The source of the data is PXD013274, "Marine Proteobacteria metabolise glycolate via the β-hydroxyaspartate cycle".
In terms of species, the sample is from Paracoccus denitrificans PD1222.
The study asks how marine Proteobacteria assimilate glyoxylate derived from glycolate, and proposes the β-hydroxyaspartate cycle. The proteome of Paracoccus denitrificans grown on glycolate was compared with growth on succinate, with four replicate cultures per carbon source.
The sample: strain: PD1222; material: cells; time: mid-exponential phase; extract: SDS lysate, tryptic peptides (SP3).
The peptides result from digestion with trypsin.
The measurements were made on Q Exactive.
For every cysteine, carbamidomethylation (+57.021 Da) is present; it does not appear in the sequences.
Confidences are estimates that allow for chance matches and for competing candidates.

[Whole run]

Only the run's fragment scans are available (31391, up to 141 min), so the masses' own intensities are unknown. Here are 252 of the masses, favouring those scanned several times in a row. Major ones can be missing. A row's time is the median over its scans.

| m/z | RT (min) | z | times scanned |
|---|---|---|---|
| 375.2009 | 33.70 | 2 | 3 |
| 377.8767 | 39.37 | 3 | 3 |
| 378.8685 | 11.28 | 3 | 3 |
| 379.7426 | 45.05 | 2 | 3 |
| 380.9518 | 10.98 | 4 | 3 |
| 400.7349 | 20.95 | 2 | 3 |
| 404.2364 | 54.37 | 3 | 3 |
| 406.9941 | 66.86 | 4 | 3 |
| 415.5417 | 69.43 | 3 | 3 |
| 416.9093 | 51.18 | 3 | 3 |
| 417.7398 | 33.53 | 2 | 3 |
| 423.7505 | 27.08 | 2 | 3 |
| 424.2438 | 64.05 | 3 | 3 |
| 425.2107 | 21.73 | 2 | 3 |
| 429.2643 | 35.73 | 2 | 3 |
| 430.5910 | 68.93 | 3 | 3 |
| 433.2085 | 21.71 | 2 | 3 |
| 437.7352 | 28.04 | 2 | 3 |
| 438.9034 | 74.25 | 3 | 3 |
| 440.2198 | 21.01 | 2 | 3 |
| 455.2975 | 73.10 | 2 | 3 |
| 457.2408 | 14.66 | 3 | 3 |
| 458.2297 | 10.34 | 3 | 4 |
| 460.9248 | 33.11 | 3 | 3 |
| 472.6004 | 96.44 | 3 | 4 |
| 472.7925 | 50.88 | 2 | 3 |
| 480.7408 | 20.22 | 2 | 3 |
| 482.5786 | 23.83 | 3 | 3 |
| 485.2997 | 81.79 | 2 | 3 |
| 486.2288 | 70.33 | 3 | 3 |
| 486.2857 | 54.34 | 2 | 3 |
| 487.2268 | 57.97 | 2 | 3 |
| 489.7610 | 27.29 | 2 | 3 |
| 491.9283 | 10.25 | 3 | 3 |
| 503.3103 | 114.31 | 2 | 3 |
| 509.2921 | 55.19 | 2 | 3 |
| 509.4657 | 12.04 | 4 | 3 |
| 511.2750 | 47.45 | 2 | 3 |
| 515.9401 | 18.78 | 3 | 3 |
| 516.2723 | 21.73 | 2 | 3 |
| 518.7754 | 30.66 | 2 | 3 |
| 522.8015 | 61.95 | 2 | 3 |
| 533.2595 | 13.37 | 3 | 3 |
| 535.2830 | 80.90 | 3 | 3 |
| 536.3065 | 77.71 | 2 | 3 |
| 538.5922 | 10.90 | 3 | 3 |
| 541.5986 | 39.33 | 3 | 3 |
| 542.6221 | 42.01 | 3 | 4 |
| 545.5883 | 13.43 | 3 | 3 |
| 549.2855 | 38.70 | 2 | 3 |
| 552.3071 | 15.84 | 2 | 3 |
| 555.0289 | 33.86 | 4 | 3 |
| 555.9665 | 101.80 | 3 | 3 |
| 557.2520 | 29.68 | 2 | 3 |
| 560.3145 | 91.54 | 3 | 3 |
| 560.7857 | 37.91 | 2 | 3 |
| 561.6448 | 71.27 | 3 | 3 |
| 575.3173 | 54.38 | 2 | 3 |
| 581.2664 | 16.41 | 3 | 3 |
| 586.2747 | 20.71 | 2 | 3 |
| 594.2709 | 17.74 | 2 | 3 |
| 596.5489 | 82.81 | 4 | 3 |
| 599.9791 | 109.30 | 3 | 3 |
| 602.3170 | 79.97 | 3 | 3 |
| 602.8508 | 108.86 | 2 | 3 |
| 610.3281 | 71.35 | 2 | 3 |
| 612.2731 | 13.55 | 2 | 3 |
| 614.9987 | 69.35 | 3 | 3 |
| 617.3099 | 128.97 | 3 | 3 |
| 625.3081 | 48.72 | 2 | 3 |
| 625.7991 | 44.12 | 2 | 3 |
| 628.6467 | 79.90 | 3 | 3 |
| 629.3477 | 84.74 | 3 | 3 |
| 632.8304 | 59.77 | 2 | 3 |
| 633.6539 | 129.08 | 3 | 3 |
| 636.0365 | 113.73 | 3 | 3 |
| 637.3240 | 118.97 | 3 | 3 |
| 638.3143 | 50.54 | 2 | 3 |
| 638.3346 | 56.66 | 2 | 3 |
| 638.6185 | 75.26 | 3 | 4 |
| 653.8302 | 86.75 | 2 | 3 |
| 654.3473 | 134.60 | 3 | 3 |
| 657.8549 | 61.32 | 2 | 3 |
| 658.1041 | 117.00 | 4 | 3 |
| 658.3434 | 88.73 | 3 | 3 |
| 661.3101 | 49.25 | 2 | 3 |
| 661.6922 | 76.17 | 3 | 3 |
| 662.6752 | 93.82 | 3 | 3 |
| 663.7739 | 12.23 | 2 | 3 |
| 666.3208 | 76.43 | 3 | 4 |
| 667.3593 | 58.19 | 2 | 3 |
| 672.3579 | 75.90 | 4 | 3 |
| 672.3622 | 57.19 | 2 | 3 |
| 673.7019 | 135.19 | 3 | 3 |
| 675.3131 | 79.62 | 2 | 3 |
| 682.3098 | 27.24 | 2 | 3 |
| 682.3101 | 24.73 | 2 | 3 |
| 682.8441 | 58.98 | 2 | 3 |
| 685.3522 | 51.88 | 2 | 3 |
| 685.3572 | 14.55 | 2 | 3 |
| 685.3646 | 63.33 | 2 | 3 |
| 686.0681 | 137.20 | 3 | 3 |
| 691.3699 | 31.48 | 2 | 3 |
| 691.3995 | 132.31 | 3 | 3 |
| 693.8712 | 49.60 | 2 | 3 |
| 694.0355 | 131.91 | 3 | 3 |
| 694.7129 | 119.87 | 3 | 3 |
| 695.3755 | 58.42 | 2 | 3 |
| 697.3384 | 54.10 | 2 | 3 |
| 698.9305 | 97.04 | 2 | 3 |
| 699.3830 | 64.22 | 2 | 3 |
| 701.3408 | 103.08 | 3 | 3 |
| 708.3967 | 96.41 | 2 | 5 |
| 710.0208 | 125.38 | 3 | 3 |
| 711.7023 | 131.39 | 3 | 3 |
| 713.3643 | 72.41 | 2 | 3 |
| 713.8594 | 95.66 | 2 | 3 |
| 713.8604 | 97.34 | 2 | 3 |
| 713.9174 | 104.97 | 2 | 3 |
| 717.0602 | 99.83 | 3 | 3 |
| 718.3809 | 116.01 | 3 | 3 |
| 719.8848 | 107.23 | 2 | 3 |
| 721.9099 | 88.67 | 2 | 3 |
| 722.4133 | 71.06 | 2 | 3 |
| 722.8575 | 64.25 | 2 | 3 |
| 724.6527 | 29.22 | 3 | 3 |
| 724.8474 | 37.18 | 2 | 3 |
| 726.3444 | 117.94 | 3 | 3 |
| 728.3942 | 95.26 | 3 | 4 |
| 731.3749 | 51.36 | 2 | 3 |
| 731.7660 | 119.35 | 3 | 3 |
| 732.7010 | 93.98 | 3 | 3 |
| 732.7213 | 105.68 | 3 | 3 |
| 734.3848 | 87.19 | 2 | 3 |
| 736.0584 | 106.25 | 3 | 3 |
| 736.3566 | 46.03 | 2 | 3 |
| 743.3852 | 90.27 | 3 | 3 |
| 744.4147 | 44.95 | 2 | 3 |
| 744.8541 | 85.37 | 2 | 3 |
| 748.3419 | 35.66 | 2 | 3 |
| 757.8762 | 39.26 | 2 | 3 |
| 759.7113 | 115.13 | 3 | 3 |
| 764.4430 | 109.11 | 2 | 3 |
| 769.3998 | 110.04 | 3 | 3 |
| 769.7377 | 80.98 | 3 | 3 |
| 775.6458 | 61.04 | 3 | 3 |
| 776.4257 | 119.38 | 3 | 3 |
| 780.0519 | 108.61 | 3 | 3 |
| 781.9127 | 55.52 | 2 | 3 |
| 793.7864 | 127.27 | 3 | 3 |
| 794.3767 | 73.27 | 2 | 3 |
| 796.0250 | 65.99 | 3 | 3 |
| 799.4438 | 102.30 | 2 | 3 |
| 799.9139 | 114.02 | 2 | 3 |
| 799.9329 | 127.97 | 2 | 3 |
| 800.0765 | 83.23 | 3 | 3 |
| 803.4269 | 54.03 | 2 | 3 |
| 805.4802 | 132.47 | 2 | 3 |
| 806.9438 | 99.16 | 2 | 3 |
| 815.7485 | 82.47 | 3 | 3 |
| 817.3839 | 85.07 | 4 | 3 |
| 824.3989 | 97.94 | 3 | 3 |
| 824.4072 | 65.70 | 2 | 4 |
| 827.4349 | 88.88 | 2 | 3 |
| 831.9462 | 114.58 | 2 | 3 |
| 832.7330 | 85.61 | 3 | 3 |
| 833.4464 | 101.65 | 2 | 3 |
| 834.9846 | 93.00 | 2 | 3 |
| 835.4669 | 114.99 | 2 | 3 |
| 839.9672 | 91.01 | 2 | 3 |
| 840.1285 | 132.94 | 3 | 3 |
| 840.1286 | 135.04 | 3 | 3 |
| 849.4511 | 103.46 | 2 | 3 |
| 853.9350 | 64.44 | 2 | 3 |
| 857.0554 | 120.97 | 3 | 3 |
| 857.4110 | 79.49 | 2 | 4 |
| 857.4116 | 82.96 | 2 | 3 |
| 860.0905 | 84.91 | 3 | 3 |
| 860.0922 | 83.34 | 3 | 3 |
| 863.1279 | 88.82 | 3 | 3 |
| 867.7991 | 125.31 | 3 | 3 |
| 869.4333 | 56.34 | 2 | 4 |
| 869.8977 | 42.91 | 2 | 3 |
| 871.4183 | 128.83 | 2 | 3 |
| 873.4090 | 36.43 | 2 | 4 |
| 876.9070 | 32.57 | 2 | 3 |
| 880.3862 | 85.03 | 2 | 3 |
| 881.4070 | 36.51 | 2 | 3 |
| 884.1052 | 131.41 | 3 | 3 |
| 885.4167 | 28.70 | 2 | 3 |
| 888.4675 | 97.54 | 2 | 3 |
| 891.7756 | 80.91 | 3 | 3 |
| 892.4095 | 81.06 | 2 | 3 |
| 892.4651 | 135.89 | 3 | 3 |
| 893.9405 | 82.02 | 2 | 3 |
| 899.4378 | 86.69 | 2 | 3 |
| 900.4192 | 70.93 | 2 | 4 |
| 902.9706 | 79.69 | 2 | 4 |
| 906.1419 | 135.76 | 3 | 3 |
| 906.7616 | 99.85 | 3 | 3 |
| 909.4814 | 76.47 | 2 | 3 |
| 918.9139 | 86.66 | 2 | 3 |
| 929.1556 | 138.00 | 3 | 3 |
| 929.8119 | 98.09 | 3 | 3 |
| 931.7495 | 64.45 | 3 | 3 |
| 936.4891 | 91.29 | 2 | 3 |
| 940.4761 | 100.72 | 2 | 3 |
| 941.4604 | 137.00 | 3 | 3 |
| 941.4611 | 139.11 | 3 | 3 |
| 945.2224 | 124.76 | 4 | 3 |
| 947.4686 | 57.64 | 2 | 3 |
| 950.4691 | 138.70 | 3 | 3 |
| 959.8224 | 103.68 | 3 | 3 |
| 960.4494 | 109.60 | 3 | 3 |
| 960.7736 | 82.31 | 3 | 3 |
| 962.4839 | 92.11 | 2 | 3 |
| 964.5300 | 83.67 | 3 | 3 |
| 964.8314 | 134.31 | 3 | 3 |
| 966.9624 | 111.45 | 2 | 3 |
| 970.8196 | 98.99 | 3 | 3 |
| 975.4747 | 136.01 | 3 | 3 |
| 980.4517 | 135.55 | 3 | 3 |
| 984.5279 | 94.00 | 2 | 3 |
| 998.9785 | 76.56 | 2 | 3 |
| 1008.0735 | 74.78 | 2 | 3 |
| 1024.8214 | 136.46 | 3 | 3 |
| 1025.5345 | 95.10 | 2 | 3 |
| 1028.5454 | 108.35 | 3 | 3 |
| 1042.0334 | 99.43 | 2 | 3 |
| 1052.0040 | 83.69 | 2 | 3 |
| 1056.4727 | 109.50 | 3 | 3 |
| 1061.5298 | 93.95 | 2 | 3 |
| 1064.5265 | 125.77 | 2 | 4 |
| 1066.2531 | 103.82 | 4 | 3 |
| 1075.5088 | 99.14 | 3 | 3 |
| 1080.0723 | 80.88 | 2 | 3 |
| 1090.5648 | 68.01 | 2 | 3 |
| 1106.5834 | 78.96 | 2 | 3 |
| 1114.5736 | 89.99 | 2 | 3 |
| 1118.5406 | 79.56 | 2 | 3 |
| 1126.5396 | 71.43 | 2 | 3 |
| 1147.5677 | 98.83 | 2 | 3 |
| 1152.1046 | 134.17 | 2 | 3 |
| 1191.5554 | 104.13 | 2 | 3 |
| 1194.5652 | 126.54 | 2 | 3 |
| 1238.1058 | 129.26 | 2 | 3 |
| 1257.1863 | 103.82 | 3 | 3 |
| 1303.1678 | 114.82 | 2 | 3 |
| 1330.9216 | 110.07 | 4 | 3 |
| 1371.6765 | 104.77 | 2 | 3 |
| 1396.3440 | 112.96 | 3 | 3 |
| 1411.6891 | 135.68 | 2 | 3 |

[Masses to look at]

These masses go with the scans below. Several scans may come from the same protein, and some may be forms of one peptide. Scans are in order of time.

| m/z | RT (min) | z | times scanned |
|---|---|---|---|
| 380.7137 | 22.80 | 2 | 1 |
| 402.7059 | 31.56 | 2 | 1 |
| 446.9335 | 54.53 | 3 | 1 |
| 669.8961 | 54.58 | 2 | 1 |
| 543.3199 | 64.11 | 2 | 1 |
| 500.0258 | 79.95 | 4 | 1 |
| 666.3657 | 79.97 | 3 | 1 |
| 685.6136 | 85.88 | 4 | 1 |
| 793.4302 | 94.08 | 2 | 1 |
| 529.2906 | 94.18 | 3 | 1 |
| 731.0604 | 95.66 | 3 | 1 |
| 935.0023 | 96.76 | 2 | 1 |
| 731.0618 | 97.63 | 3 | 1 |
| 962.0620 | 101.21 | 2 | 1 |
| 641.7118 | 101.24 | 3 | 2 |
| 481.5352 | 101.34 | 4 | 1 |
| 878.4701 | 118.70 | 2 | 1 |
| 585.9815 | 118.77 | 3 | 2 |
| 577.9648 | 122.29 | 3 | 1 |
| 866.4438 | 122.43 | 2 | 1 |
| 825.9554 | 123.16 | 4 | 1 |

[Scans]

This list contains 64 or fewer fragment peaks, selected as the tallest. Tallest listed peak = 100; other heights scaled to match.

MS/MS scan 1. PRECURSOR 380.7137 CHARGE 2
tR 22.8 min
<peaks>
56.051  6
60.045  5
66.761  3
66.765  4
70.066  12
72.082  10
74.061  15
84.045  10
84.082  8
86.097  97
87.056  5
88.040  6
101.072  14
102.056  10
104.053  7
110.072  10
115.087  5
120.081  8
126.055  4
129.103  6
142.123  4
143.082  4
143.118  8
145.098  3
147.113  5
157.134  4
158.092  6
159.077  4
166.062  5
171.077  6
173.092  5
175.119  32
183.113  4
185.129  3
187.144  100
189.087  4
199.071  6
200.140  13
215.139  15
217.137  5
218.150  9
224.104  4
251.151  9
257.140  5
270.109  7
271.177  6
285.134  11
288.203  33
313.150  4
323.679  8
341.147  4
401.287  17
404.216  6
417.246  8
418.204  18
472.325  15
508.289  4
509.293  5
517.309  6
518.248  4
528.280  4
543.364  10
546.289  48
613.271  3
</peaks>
Call: TALADAAK 45%; else something else 55%
Annotation: a1 at 74.061; immonium K-NH3 at 84.082; immonium L/I at 86.097; immonium D at 88.040; y1-H2O at 129.103; a2 at 145.098; y1 at 147.113; b2 at 173.092; y2-H2O at 200.140; y2 at 218.150; y3-H2O at 271.177; y4 at 404.216

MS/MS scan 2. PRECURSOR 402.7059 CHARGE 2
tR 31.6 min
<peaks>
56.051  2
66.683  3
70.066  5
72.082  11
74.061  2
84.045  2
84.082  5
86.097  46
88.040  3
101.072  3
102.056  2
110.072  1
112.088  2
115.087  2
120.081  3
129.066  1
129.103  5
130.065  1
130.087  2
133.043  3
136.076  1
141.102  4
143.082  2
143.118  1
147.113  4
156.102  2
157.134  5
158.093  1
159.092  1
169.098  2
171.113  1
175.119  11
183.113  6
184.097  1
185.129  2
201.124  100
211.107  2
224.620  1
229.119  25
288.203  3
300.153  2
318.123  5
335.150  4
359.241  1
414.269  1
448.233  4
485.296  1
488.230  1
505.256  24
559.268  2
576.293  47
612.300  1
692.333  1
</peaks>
Call: DLAGLCR 99%
Annotation: immonium L/I at 86.097; a1 at 88.040; int(AG-CO) at 101.072; immonium R-NH3 at 112.088; int(AG) at 129.066; immonium C(cam) at 133.043; int(GL-CO) at 143.118; int(LA-CO) at 157.134; y1-NH3 at 158.093; int(GL) at 171.113; y1 at 175.119; int(LA) at 185.129; a2 at 201.124; b2-H2O at 211.107; b2 at 229.119; b3 at 300.153; y2-NH3 at 318.123; y2 at 335.150; y3 at 448.233; y4-NH3 at 488.230; y4 at 505.256; y5-NH3 at 559.268; y5 at 576.293

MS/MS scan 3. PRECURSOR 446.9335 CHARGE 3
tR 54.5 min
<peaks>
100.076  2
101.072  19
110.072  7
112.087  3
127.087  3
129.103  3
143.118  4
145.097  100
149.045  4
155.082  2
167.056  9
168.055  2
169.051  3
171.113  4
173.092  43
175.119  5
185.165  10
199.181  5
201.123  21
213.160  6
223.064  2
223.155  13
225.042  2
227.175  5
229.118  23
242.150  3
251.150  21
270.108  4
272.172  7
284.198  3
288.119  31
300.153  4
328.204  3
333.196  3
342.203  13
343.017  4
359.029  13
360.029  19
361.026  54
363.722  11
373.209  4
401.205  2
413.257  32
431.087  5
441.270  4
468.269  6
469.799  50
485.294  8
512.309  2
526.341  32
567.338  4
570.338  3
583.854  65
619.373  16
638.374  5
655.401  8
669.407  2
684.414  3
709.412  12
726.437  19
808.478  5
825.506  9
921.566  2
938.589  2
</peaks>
Call: TADILVAAVGRPR 99%
Annotation: immonium R-NH3 at 112.087; int(VA-CO) at 143.118; a2 at 145.097; b2-H2O at 155.082; int(VA) at 171.113; b2 at 173.092; y1 at 175.119; int(LV-CO) at 185.165; int(IL-CO) at 199.181; int(DI-CO) at 201.123; int(LV) at 213.160; int(IL) at 227.175; int(DI) at 229.118; int(VAA) at 242.150; b3-H2O at 270.108; y2 at 272.172; int(LVA) at 284.198; b3 at 288.119; y6 2+ at 328.204; int(DIL) at 342.203; y7 2+ at 363.722; a4 at 373.209; b4 at 401.205; y8 2+ at 413.257; int(DILV) at 441.270; y4-NH3 at 468.269; y9 2+ at 469.799; y4 at 485.294; y10 2+ at 526.341; y5-NH3 at 567.338; y11 2+ at 583.854; y12 2+ at 619.373; y6-NH3 at 638.374; y6 at 655.401; y7-NH3 at 709.412; y7 at 726.437; y8-NH3 at 808.478; y8 at 825.506; y9-NH3 at 921.566; y9 at 938.589

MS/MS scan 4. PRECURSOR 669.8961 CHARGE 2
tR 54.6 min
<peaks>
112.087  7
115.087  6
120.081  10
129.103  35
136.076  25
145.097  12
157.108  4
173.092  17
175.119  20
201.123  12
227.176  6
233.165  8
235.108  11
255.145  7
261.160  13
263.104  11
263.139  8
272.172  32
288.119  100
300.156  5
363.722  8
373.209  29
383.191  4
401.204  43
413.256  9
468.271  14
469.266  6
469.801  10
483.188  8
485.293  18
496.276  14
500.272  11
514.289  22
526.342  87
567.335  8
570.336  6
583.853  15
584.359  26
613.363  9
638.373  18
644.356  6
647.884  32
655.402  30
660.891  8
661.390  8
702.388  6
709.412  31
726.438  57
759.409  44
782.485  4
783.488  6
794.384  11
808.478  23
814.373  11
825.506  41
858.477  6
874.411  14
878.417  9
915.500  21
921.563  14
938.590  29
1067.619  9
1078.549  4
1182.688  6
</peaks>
Same neutral mass as scan 3, at another charge and at about the same time. Recurring here: scan 3's y7, y7 2+, y8, y8 2+, y9, y9 2+, y10 2+ and y11 2+.
Call: TADILVAAVGRPR 99%
Annotation: immonium R-NH3 at 112.087; a2 at 145.097; y1-H2O at 157.108; b2 at 173.092; y1 at 175.119; int(IL) at 227.176; y2-NH3 at 255.145; y2 at 272.172; b3 at 288.119; int(ADI) at 300.156; y7 2+ at 363.722; a4 at 373.209; b4-H2O at 383.191; b4 at 401.204; y8 2+ at 413.256; y4-NH3 at 468.271; y9 2+ at 469.801; y4 at 485.293; b5-H2O at 496.276; b5 at 514.289; y10 2+ at 526.342; y5-NH3 at 567.335; y11 2+ at 583.853; y5 at 584.359; b6 at 613.363; y6-NH3 at 638.373; y6 at 655.402; precursor-H2O 2+ at 660.891; precursor-NH3 2+ at 661.390; y7-NH3 at 709.412; y7 at 726.438; y8-NH3 at 808.478; y8 at 825.506; y9-NH3 at 921.563; y9 at 938.590; b11 at 1067.619

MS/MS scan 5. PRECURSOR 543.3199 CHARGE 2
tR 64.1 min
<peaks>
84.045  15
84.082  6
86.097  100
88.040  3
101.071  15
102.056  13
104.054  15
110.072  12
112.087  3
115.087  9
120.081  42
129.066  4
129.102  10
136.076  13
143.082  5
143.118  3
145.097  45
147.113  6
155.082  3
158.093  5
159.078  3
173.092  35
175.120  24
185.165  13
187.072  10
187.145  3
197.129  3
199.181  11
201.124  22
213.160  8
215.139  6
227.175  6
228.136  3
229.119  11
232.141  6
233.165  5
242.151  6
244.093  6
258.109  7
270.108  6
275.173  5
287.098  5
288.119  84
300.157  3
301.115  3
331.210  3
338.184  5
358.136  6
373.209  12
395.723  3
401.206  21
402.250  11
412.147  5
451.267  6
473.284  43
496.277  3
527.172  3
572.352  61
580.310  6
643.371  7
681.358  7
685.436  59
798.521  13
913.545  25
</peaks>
Compared with scan 4, this peptide measures about 253.15 Da lighter. The peaks in common include scan 4's b2, b3, b4 and y1. Moved by the same mass: that scan's y4 to 232.141 (y2 here), y5 to 331.210 (y3 here), y6 to 402.250 (y4 here), y7 to 473.284 (y5 here), y8 to 572.352 (y6 here).
Call: TADILVAAVGR 99%
Annotation: immonium L/I at 86.097; immonium D at 88.040; immonium R-NH3 at 112.087; int(AA-CO) at 115.087; int(AA) at 143.082; a2 at 145.097; b2-H2O at 155.082; y1-NH3 at 158.093; int(AD-CO) at 159.078; b2 at 173.092; y1 at 175.120; int(LV-CO) at 185.165; int(AD) at 187.072; int(IL-CO) at 199.181; int(DI-CO) at 201.124; int(LV) at 213.160; int(IL) at 227.175; int(AVG) at 228.136; int(DI) at 229.119; y2 at 232.141; int(VAA) at 242.151; b3-H2O at 270.108; b3 at 288.119; int(ADI) at 300.157; y3 at 331.210; a4 at 373.209; b4 at 401.206; y4 at 402.250; y5 at 473.284; b5-H2O at 496.277; y6 at 572.352; y7 at 685.436; y8 at 798.521; y9 at 913.545

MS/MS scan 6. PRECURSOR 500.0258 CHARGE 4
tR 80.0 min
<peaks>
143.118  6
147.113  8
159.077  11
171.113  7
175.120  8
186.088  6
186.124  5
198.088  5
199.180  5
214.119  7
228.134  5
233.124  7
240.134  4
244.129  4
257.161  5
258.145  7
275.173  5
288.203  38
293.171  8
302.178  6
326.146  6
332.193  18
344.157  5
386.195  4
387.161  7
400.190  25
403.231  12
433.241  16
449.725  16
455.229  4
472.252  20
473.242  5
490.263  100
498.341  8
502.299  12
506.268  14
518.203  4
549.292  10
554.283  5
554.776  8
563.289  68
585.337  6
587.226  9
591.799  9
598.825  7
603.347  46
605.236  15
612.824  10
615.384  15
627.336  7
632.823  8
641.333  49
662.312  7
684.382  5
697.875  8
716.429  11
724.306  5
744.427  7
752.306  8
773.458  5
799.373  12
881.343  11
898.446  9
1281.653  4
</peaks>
Call: KDVDGFHVLNVGLLGTGQK 99%
Annotation: int(GL-CO) at 143.118; y1 at 147.113; int(GT) at 159.077; int(GL) at 171.113; int(GQ) at 186.088; int(NV-CO) at 186.124; int(NV) at 214.119; int(LN) at 228.134; b2 at 244.129; y2-H2O at 257.161; y2-NH3 at 258.145; y2 at 275.173; y6-H2O 2+ at 293.171; y6 2+ at 302.178; y3 at 332.193; int(GTGQ) at 344.157; b7 2+ at 400.190; y4 at 433.241; b8 2+ at 449.725; y5-H2O at 472.252; y5 at 490.263; b9 2+ at 506.268; b10-H2O 2+ at 554.283; b10-NH3 2+ at 554.776; b10 2+ at 563.289; y6-H2O at 585.337; y6 at 603.347; b11 2+ at 612.824; b12-NH3 2+ at 632.823; b12 2+ at 641.333; b6 at 662.312; b13 2+ at 697.875; y7 at 716.429; y8 at 773.458; b7 at 799.373; b8 at 898.446; b12 at 1281.653

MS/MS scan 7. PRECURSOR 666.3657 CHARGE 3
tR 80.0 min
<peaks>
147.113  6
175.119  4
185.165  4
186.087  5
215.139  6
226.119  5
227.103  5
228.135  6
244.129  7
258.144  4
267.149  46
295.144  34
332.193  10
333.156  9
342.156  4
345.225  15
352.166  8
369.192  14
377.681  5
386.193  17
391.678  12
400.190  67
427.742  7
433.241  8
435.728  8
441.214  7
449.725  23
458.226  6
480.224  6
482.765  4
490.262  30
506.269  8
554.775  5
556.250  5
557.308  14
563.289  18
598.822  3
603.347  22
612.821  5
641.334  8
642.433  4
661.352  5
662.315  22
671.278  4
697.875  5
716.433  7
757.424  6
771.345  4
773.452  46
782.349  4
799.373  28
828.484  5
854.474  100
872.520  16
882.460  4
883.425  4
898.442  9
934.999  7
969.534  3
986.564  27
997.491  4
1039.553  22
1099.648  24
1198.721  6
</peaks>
The same neutral mass as scan 6, at another charge and at about the same time. The peaks in common include that scan's b13 2+, y1, y3, y4, y5, y6, y7 and y8.
Call: KDVDGFHVLNVGLLGTGQK 99%
Annotation: y1 at 147.113; int(GQ) at 186.087; b2-H2O at 226.119; b2-NH3 at 227.103; int(LN) at 228.135; b2 at 244.129; y2-NH3 at 258.144; y3 at 332.193; int(GFH) at 342.156; b7-NH3 2+ at 391.678; b7 2+ at 400.190; y4 at 433.241; b8-NH3 2+ at 441.214; b8 2+ at 449.725; b4 at 458.226; y5 at 490.262; b9 2+ at 506.269; b10-NH3 2+ at 554.775; b10 2+ at 563.289; y6 at 603.347; b11 2+ at 612.821; b12 2+ at 641.334; b6 at 662.315; b13 2+ at 697.875; y7 at 716.433; y8 at 773.452; b7-NH3 at 782.349; b7 at 799.373; y9 at 872.520; b8 at 898.442; y18 2+ at 934.999; y10-NH3 at 969.534; y10 at 986.564; y11 at 1099.648; y12 at 1198.721
Looks chimeric with: FFGQPSLPDGLR, charge 2, m/z 667.35; its peaks: y1 at 175.119; b2 at 295.144; y3 at 345.225; b3 at 352.166; b4 at 480.224; y5 at 557.308; y7 at 757.424; y8 at 854.474; y10 at 1039.553

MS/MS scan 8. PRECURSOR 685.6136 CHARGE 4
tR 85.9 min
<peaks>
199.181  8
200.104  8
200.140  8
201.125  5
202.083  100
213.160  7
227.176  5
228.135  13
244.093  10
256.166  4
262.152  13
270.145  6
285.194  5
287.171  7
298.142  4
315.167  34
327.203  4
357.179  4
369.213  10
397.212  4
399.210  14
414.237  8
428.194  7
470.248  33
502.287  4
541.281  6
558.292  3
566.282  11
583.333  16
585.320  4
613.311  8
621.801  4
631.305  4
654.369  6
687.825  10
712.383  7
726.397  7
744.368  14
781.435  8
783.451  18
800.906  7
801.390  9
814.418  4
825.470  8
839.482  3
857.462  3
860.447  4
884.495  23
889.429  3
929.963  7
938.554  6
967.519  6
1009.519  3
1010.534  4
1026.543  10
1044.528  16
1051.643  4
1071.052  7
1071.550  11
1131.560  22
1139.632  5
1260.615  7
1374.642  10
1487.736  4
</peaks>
Call: SNIVGKPMAQLLLNESCTVTIAHSR 99%
Annotation: int(LL-CO) at 199.181; int(AQ) at 200.104; int(NI-CO) at 200.140; int(TV) at 201.125; b2 at 202.083; int(IV) at 213.160; int(LL) at 227.176; int(NI) at 228.135; int(NE) at 244.093; y2 at 262.152; int(VGK) at 285.194; a3 at 287.171; b3-NH3 at 298.142; b3 at 315.167; int(NIV) at 327.203; int(LNE) at 357.179; b4-NH3 at 397.212; y3 at 399.210; b4 at 414.237; y4 at 470.248; int(PMAQL) at 541.281; y10 2+ at 566.282; y5 at 583.333; y11-H2O 2+ at 621.801; int(PMAQLL) at 654.369; y12 2+ at 687.825; y13 2+ at 744.368; y7 at 783.451; y14 2+ at 800.906; y15 2+ at 857.462; y8 at 884.495; b10-NH3 at 1009.519; b10 at 1026.543; y9 at 1044.528; y19 2+ at 1071.052; y19 2+ M+1 at 1071.550; y10 at 1131.560; b11 at 1139.632; y11 at 1260.615; y12 at 1374.642; y13 at 1487.736

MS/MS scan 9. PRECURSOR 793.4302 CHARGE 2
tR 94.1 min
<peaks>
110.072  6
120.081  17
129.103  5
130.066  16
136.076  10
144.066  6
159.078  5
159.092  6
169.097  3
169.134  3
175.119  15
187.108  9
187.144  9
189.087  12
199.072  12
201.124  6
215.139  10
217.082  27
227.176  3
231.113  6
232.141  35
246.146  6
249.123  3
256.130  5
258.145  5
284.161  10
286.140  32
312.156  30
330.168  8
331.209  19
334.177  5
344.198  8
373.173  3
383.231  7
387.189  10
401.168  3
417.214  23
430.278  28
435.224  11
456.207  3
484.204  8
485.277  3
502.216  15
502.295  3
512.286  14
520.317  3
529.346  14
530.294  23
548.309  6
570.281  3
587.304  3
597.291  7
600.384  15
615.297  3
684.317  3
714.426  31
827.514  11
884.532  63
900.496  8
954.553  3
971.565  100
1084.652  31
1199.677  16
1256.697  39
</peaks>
Call: DTLGDLSGLNAVVVGR 99%
Annotation: y1 at 175.119; int(TL-CO) at 187.144; a2 at 189.087; b2-H2O at 199.072; int(LS) at 201.124; int(TL) at 215.139; b2 at 217.082; y2 at 232.141; int(LSG) at 258.145; int(LGD) at 286.140; b3-H2O at 312.156; b3 at 330.168; y3 at 331.209; int(GDLS) at 373.173; b4 at 387.189; y4 at 430.278; b5-H2O at 484.204; b5 at 502.216; y5 at 529.346; a6 at 587.304; b6-H2O at 597.291; y6 at 600.384; b6 at 615.297; b7-H2O at 684.317; y7 at 714.426; y8 at 827.514; y9 at 884.532; y10 at 971.565; y11 at 1084.652; y12 at 1199.677; y13 at 1256.697

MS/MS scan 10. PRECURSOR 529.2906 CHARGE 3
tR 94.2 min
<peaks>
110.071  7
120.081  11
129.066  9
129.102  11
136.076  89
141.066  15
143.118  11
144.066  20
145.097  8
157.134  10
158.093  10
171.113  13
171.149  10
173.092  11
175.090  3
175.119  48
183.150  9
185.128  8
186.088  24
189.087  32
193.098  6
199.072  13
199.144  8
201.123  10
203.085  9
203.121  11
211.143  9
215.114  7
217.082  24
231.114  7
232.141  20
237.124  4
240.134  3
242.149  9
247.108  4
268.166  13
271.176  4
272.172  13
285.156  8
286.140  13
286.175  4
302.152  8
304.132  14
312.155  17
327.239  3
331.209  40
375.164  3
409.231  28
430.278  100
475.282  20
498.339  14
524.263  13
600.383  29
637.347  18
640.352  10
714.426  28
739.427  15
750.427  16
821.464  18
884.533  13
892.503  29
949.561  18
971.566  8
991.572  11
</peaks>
The same neutral mass as scan 9, in a different charge state and at about the same time. Shared peaks include that scan's y1, y2, y3, y4, y6, y7, y9 and y10.
Call: DTLGDLSGLNAVVVGR 99%
Annotation: y1-NH3 at 158.093; y1 at 175.119; a2 at 189.087; b2-H2O at 199.072; y2-NH3 at 215.114; b2 at 217.082; y2 at 232.141; int(GLN) at 285.156; int(LGD) at 286.140; b3-H2O at 312.155; y3 at 331.209; y4 at 430.278; y6 at 600.383; y7 at 714.426; y9 at 884.533; y10 at 971.566

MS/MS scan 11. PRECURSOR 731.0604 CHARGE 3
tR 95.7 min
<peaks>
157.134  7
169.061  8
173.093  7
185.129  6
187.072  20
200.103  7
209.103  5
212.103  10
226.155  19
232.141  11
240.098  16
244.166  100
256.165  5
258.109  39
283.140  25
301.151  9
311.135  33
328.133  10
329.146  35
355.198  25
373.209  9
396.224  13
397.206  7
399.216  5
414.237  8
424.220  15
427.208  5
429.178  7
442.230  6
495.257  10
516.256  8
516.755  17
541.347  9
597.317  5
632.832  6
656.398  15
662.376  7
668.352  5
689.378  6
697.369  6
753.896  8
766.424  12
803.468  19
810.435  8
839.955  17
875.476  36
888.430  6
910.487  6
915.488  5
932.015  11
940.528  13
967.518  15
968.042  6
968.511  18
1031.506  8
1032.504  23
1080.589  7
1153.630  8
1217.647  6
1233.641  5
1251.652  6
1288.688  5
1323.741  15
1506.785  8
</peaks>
Call: EGAAIAFAHGLNVHFGLIEPK 90%
Annotation: int(AI-CO) at 157.134; b2-H2O at 169.061; int(AI) at 185.129; b2 at 187.072; int(GAA) at 200.103; int(AH) at 209.103; y2-H2O at 226.155; b3-H2O at 240.098; y2 at 244.166; int(AAI) at 256.165; b3 at 258.109; a4 at 301.151; b4-H2O at 311.135; b4 at 329.146; y3-H2O at 355.198; y3 at 373.209; a5 at 414.237; b5-H2O at 424.220; int(AFAH) at 427.208; b5 at 442.230; b6-H2O at 495.257; y6 at 656.398; y12 2+ at 662.376; y14 2+ at 766.424; y7 at 803.468; y15 2+ at 839.955; y16 2+ at 875.476; y17 2+ at 932.015; y8 at 940.528; y10 at 1153.630; b13-H2O at 1233.641; b13 at 1251.652; y12 at 1323.741

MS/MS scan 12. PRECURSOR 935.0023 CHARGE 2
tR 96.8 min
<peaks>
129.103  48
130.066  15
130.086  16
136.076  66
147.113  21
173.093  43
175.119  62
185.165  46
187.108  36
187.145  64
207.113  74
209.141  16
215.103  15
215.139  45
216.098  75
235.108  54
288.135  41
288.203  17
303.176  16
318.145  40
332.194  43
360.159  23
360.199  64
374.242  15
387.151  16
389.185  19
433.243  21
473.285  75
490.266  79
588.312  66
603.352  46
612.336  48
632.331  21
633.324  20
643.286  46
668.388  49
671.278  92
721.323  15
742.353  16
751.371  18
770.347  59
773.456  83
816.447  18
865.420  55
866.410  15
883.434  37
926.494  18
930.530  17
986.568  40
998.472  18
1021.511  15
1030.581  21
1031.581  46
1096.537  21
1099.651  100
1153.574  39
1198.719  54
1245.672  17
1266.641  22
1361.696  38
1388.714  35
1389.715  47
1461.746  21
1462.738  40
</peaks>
Compared with scan 6, the neutral mass is about 128.08 Da lighter. The peaks in common include that scan's y1, y3, y4, y5, y6 and y8. Moved by the same mass: scan 6's b7 to 671.278 (b6 here), b8 to 770.347 (b7 here), b12 to 1153.574 (b11 here).
Call: DVDGFHVLNVGLLGTGQK 90%
Annotation: y1-H2O at 129.103; y1-NH3 at 130.086; y1 at 147.113; a2 at 187.108; b2 at 215.103; int(GTG) at 216.098; y3 at 332.194; b4 at 387.151; y4 at 433.243; y5 at 490.266; y6 at 603.352; a6 at 643.286; y13 2+ at 668.388; b6 at 671.278; a7 at 742.353; b7 at 770.347; y8 at 773.456; b8-H2O at 865.420; b8 at 883.434; precursor-NH3 2+ at 926.494; y10 at 986.568; b10 at 1096.537; y11 at 1099.651; b11 at 1153.574; y12 at 1198.719; b12 at 1266.641
Looks chimeric with: SFTATDDVTLAIEEGAVK, charge 2, m/z 933.97; its peaks: b2 at 235.108; y4 at 374.242; y6 at 632.331; y8 at 816.447; y10 at 1030.581

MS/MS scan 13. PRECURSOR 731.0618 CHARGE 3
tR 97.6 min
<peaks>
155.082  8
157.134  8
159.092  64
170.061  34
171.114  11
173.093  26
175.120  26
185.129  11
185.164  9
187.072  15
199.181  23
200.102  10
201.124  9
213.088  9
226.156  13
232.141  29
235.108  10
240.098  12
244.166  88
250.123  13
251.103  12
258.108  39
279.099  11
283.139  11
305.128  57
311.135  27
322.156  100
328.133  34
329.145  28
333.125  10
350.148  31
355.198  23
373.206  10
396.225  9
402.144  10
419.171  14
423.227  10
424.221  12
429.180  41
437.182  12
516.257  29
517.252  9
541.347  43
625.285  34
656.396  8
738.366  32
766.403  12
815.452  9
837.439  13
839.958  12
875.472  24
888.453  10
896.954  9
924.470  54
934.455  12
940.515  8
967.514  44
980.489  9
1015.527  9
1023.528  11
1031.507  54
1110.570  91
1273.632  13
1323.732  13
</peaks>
The same precursor as scan 11, but 2 min later. The peaks in common include scan 11's b4, y2, y3, y6, y8, y12, y15 2+ and y16 2+.
Call: EGAAIAFAHGLNVHFGLIEPK 90%
Annotation: b2 at 187.072; int(GAA) at 200.102; y2-H2O at 226.156; b3-H2O at 240.098; y2 at 244.166; b3 at 258.108; b4-H2O at 311.135; b4 at 329.145; y3-H2O at 355.198; y3 at 373.206; b5-H2O at 424.221; y6 at 656.396; y15 2+ at 839.958; y16 2+ at 875.472; y8 at 940.515; y12 at 1323.732

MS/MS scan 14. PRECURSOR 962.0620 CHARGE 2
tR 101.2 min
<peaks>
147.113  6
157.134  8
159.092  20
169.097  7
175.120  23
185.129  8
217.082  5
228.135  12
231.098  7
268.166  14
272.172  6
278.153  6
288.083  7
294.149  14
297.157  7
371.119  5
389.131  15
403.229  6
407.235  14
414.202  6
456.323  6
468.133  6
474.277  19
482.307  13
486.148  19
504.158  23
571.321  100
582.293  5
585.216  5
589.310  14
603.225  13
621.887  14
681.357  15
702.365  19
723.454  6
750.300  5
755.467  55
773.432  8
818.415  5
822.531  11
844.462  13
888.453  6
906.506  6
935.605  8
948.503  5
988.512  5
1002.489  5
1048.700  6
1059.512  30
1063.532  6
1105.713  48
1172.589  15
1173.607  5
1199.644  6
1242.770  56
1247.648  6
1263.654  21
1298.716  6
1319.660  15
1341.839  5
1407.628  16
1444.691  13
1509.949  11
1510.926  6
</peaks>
Call: LNADPAVHGILVQLPLPR 99%
Annotation: y1 at 175.120; b2 at 228.135; int(PAV) at 268.166; y2 at 272.172; b4 at 414.202; y4 at 482.307; b6 at 582.293; y11 2+ at 621.887; b7 at 681.357; y6 at 723.454; y14 2+ at 755.467; b8 at 818.415; y7 at 822.531; y8 at 935.605; b10 at 988.512; y9 at 1048.700; y10 at 1105.713; y11 at 1242.770; y12 at 1341.839; y14 at 1509.949

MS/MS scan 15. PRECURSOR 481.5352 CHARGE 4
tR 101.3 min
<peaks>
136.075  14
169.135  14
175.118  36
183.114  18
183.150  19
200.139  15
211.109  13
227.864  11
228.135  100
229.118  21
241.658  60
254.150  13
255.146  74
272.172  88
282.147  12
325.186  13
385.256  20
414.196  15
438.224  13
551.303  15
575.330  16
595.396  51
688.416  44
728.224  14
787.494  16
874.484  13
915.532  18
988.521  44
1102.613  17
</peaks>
The same neutral mass as scan 14, in a different charge state and at about the same time. The peaks in common include that scan's b2, b4, b10, y1 and y2.
Call: LNADPAVHGILVQLPLPR 99%
Annotation: y1 at 175.118; a2 at 200.139; b2-NH3 at 211.109; b2 at 228.135; y4 2+ at 241.658; y2-NH3 at 255.146; y2 at 272.172; b3-NH3 at 282.147; y3 at 385.256; b4 at 414.196; b9 2+ at 438.224; b11 2+ at 551.303; int(PAVHGI) at 575.330; y5 at 595.396; b10 at 988.521

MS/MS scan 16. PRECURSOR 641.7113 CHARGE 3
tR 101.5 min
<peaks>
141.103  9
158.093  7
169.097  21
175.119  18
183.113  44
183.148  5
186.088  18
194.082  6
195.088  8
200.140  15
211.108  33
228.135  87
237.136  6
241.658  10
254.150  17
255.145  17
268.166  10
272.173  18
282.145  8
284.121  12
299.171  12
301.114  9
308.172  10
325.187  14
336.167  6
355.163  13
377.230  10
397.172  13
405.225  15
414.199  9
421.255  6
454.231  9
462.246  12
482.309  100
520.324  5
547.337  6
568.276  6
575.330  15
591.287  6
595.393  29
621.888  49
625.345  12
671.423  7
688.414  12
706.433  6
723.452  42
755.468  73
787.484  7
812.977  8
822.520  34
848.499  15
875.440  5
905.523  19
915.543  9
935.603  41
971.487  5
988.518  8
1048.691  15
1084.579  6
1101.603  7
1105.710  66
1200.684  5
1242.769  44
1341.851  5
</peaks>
The same neutral mass as scan 15, in a different charge state and at about the same time. Shared peaks include that scan's b2, b4, b10, y1, y2, y4 2+ and y5.
Call: LNADPAVHGILVQLPLPR 99%
Annotation: int(PA-CO) at 141.103; y1-NH3 at 158.093; int(PA) at 169.097; y1 at 175.119; int(NA) at 186.088; int(HG) at 195.088; a2 at 200.140; b2-NH3 at 211.108; b2 at 228.135; int(VH) at 237.136; y4 2+ at 241.658; y2-NH3 at 255.145; int(PAV) at 268.166; y2 at 272.173; b3-NH3 at 282.145; b3 at 299.171; int(NAD) at 301.114; int(AVH) at 308.172; int(ADPA) at 355.163; b4-NH3 at 397.172; int(PAVH) at 405.225; b4 at 414.199; int(HGIL) at 421.255; int(PAVHG) at 462.246; y4 at 482.309; int(PAVHGI) at 575.330; y5 at 595.393; y11 2+ at 621.888; y12 2+ at 671.423; y6 at 723.452; y14 2+ at 755.468; y15 2+ at 812.977; y7 at 822.520; y16 2+ at 848.499; b9 at 875.440; y17 2+ at 905.523; y8 at 935.603; b10-NH3 at 971.487; b10 at 988.518; y9 at 1048.691; b11-NH3 at 1084.579; b11 at 1101.603; y10 at 1105.710; b12 at 1200.684; y11 at 1242.769

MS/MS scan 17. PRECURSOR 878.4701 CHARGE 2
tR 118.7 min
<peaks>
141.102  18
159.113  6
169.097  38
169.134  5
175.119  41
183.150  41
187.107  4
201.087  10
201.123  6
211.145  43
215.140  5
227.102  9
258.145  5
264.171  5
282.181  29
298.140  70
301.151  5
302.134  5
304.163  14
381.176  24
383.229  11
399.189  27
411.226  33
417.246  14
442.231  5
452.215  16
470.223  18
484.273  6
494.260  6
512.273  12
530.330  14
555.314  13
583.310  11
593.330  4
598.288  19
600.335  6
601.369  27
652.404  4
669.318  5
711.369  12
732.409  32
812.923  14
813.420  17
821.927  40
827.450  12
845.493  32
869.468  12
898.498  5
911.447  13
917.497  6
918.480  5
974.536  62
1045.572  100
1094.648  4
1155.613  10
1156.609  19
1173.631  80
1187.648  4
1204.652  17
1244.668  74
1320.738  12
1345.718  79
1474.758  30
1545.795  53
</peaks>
Call: LPAETAQAELMALIER 99%
Annotation: int(PA-CO) at 141.102; int(PA) at 169.097; y1 at 175.119; a2 at 183.150; int(AE) at 201.087; b2 at 211.145; b3-H2O at 264.171; b3 at 282.181; int(PAE) at 298.140; int(TAQ) at 301.151; int(AET) at 302.134; y2 at 304.163; a4 at 383.229; int(PAET) at 399.189; b4 at 411.226; y3 at 417.246; int(QAEL) at 442.231; int(PAETA) at 470.223; b5-H2O at 494.260; b5 at 512.273; y4 at 530.330; a6 at 555.314; b6 at 583.310; int(PAETAQ) at 598.288; y5 at 601.369; b7 at 711.369; y6 at 732.409; y15-H2O 2+ at 812.923; y15-NH3 2+ at 813.420; y15 2+ at 821.927; y7 at 845.493; precursor-H2O 2+ at 869.468; b9 at 911.447; y8 at 974.536; y9 at 1045.572; y10-H2O at 1155.613; y10-NH3 at 1156.609; y10 at 1173.631; y11 at 1244.668; y12 at 1345.718; y13 at 1474.758; y14 at 1545.795

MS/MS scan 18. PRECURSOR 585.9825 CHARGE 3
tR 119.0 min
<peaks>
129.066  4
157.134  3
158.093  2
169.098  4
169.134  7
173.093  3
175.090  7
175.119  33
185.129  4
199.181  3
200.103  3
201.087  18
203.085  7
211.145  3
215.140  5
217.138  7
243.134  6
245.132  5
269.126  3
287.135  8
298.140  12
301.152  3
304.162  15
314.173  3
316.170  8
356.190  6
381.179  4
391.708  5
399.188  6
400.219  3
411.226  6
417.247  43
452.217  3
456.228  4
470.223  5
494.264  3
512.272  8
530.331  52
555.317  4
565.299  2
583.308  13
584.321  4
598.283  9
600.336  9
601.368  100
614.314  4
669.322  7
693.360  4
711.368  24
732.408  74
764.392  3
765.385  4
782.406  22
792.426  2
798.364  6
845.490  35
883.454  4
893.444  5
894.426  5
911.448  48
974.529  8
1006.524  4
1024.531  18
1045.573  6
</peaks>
Same neutral mass as scan 17, at another charge and at about the same time. Recurring here: scan 17's y2, y3, y4, y5, y6, y7, y8 and y9.
Call: LPAETAQAELMALIER 98%
Annotation: int(AL-CO) at 157.134; y1-NH3 at 158.093; int(PA) at 169.098; int(TA) at 173.093; int(MA-CO) at 175.090; y1 at 175.119; int(AL) at 185.129; int(AQ) at 200.103; int(AE) at 201.087; int(MA) at 203.085; b2 at 211.145; int(EL-CO) at 215.140; int(LM-CO) at 217.138; int(EL) at 243.134; int(LM) at 245.132; y2-NH3 at 287.135; int(PAE) at 298.140; int(TAQ) at 301.152; y2 at 304.162; int(AEL) at 314.173; int(LMA) at 316.170; int(PAET) at 399.188; y3-NH3 at 400.219; b4 at 411.226; y3 at 417.247; int(PAETA) at 470.223; b5-H2O at 494.264; b5 at 512.272; y4 at 530.331; a6 at 555.317; b6-H2O at 565.299; b6 at 583.308; int(PAETAQ) at 598.283; y5 at 601.368; b7-H2O at 693.360; b7 at 711.368; y6 at 732.408; b8-H2O at 764.392; b8-NH3 at 765.385; b8 at 782.406; y7 at 845.490; a9 at 883.454; b9-H2O at 893.444; b9-NH3 at 894.426; b9 at 911.448; y8 at 974.529; b10-H2O at 1006.524; b10 at 1024.531; y9 at 1045.573

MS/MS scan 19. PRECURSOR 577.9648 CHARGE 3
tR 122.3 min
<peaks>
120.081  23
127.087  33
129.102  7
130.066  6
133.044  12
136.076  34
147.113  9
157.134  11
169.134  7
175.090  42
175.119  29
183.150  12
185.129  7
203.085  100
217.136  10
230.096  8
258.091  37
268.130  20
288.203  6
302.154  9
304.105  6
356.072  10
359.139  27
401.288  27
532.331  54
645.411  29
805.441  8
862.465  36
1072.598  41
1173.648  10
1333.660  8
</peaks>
Call: AMVPCTPLGCLMLLR 99%
Annotation: immonium C(cam) at 133.044; a2 at 175.090; y1 at 175.119; b2 at 203.085; int(PC-CO) at 230.096; int(PC) at 258.091; y2 at 288.203; b3 at 302.154; int(PCT) at 359.139; y3 at 401.288; y4 at 532.331; y5 at 645.411; y6 at 805.441; y7 at 862.465; y9 at 1072.598; y10 at 1173.648

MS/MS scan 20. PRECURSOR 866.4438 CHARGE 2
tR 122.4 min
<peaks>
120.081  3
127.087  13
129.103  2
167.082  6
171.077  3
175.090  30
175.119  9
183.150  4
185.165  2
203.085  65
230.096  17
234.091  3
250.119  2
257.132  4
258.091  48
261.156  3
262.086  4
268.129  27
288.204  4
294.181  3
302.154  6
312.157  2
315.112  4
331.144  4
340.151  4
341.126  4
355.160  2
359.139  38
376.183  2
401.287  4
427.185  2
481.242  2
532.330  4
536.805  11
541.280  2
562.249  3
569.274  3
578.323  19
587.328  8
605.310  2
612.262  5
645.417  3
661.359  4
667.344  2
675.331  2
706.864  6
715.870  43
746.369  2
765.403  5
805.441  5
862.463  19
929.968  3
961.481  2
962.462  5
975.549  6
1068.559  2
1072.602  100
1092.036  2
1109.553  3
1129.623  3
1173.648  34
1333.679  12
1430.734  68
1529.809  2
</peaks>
The same neutral mass as scan 19, in a different charge state and at about the same time. The peaks in common include that scan's y2, y3, y4, y5, y6, y7, y9 and y10.
Call: AMVPCTPLGCLMLLR 99%
Annotation: a2 at 175.090; y1 at 175.119; b2 at 203.085; int(PC-CO) at 230.096; int(CT-CO) at 234.091; int(PC) at 258.091; int(CT) at 262.086; y2 at 288.204; b3 at 302.154; int(LGC) at 331.144; int(PCT-H2O) at 341.126; int(PCT) at 359.139; y3 at 401.287; y4 at 532.330; y9 2+ at 536.805; int(PLGCL) at 541.280; int(PCTPL) at 569.274; y10-H2O 2+ at 578.323; y10 2+ at 587.328; y5 at 645.417; y11 2+ at 667.344; y12-H2O 2+ at 706.864; y12 2+ at 715.870; y13 2+ at 765.403; y6 at 805.441; y7 at 862.463; y8 at 975.549; y9 at 1072.602; y10 at 1173.648; y11 at 1333.679; y12 at 1430.734; y13 at 1529.809

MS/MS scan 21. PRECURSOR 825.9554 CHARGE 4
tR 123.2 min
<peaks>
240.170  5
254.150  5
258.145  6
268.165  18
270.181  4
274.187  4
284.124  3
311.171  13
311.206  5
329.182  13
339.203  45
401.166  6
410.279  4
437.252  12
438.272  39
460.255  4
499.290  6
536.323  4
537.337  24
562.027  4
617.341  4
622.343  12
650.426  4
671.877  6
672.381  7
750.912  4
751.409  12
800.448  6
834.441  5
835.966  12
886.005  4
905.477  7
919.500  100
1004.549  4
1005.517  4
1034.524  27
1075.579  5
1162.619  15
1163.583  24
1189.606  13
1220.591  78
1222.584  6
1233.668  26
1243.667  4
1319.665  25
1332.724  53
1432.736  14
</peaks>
Call: VASAVAGLEAAHGVVPGLAVVLVGEDPASQVYVR 99%
Annotation: int(VPG) at 254.150; b3 at 258.145; int(PGL) at 268.165; int(AVV) at 270.181; y2 at 274.187; int(DPA) at 284.124; b4-H2O at 311.171; b4 at 329.182; int(PGLA) at 339.203; int(VGED) at 401.166; y3 at 437.252; int(PGLAV) at 438.272; y8 2+ at 460.255; b6 at 499.290; y4 at 536.323; int(PGLAVV) at 537.337; b14 2+ at 617.341; y6 at 751.409; b18 2+ at 800.448; b19 2+ at 835.966; y8 at 919.500; y9 at 1034.524; y21-NH3 2+ at 1075.579; y10 at 1163.583; y11 at 1220.591; b14 at 1233.668; y25-NH3 2+ at 1243.667; y12 at 1319.665; b15 at 1332.724; y13 at 1432.736

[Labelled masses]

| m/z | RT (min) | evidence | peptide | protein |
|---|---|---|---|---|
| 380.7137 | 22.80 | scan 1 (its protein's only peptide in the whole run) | TALADAAK (only a guess) | C4-dicarboxylate ABC transporter substrate-binding protein (A0A533I9G5), if the peptide is right (rests on one peptide) |
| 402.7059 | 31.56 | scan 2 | DLAGLCR | folD2 (or a close relative) |
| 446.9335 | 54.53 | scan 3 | TADILVAAVGRPR | folD2 (or a close relative) |
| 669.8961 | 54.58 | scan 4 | TADILVAAVGRPR | folD2 (or a close relative) |
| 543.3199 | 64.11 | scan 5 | TADILVAAVGR | folD2 (or a close relative) |
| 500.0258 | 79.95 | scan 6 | KDVDGFHVLNVGLLGTGQK | folD2 (or a close relative) |
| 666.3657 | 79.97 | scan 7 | KDVDGFHVLNVGLLGTGQK | folD2 (or a close relative) |
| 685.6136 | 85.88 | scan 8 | SNIVGKPMAQLLLNESCTVTIAHSR | folD2 (or a close relative) |
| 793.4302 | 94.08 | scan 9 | DTLGDLSGLNAVVVGR | folD2 (or a close relative) |
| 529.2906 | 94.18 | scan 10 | DTLGDLSGLNAVVVGR | folD2 (or a close relative) |
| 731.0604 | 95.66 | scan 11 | EGAAIAFAHGLNVHFGLIEPK | ilvC |
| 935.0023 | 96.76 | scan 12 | DVDGFHVLNVGLLGTGQK | folD2 (or a close relative) |
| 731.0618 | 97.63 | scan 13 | EGAAIAFAHGLNVHFGLIEPK | ilvC |
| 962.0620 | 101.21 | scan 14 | LNADPAVHGILVQLPLPR | folD2 (or a close relative) |
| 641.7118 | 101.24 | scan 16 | LNADPAVHGILVQLPLPR | folD2 (or a close relative) |
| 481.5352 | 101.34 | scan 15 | LNADPAVHGILVQLPLPR | folD2 (or a close relative) |
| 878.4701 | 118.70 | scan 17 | LPAETAQAELMALIER | folD2 (or a close relative) |
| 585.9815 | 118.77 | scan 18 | LPAETAQAELMALIER | folD2 (or a close relative) |
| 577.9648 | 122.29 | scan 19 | AMVPCTPLGCLMLLR | folD2 (or a close relative) |
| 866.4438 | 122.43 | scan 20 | AMVPCTPLGCLMLLR | folD2 (or a close relative) |
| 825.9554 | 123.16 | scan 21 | VASAVAGLEAAHGVVPGLAVVLVGEDPASQVYVR | folD2 (or a close relative) |

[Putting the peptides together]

- Scans 2, 3, 4, 5, 6, 7, 8, 9, 10, 12, 14, 15, 16, 17, 18, 19, 20 and 21: 11 peptides of Bifunctional protein FolD 2 (folD2, A1BBS1). These scans cover residues 23-56, 74-107, 122-196 and 199-218 of its 302 residues. Each could also come from a close relative.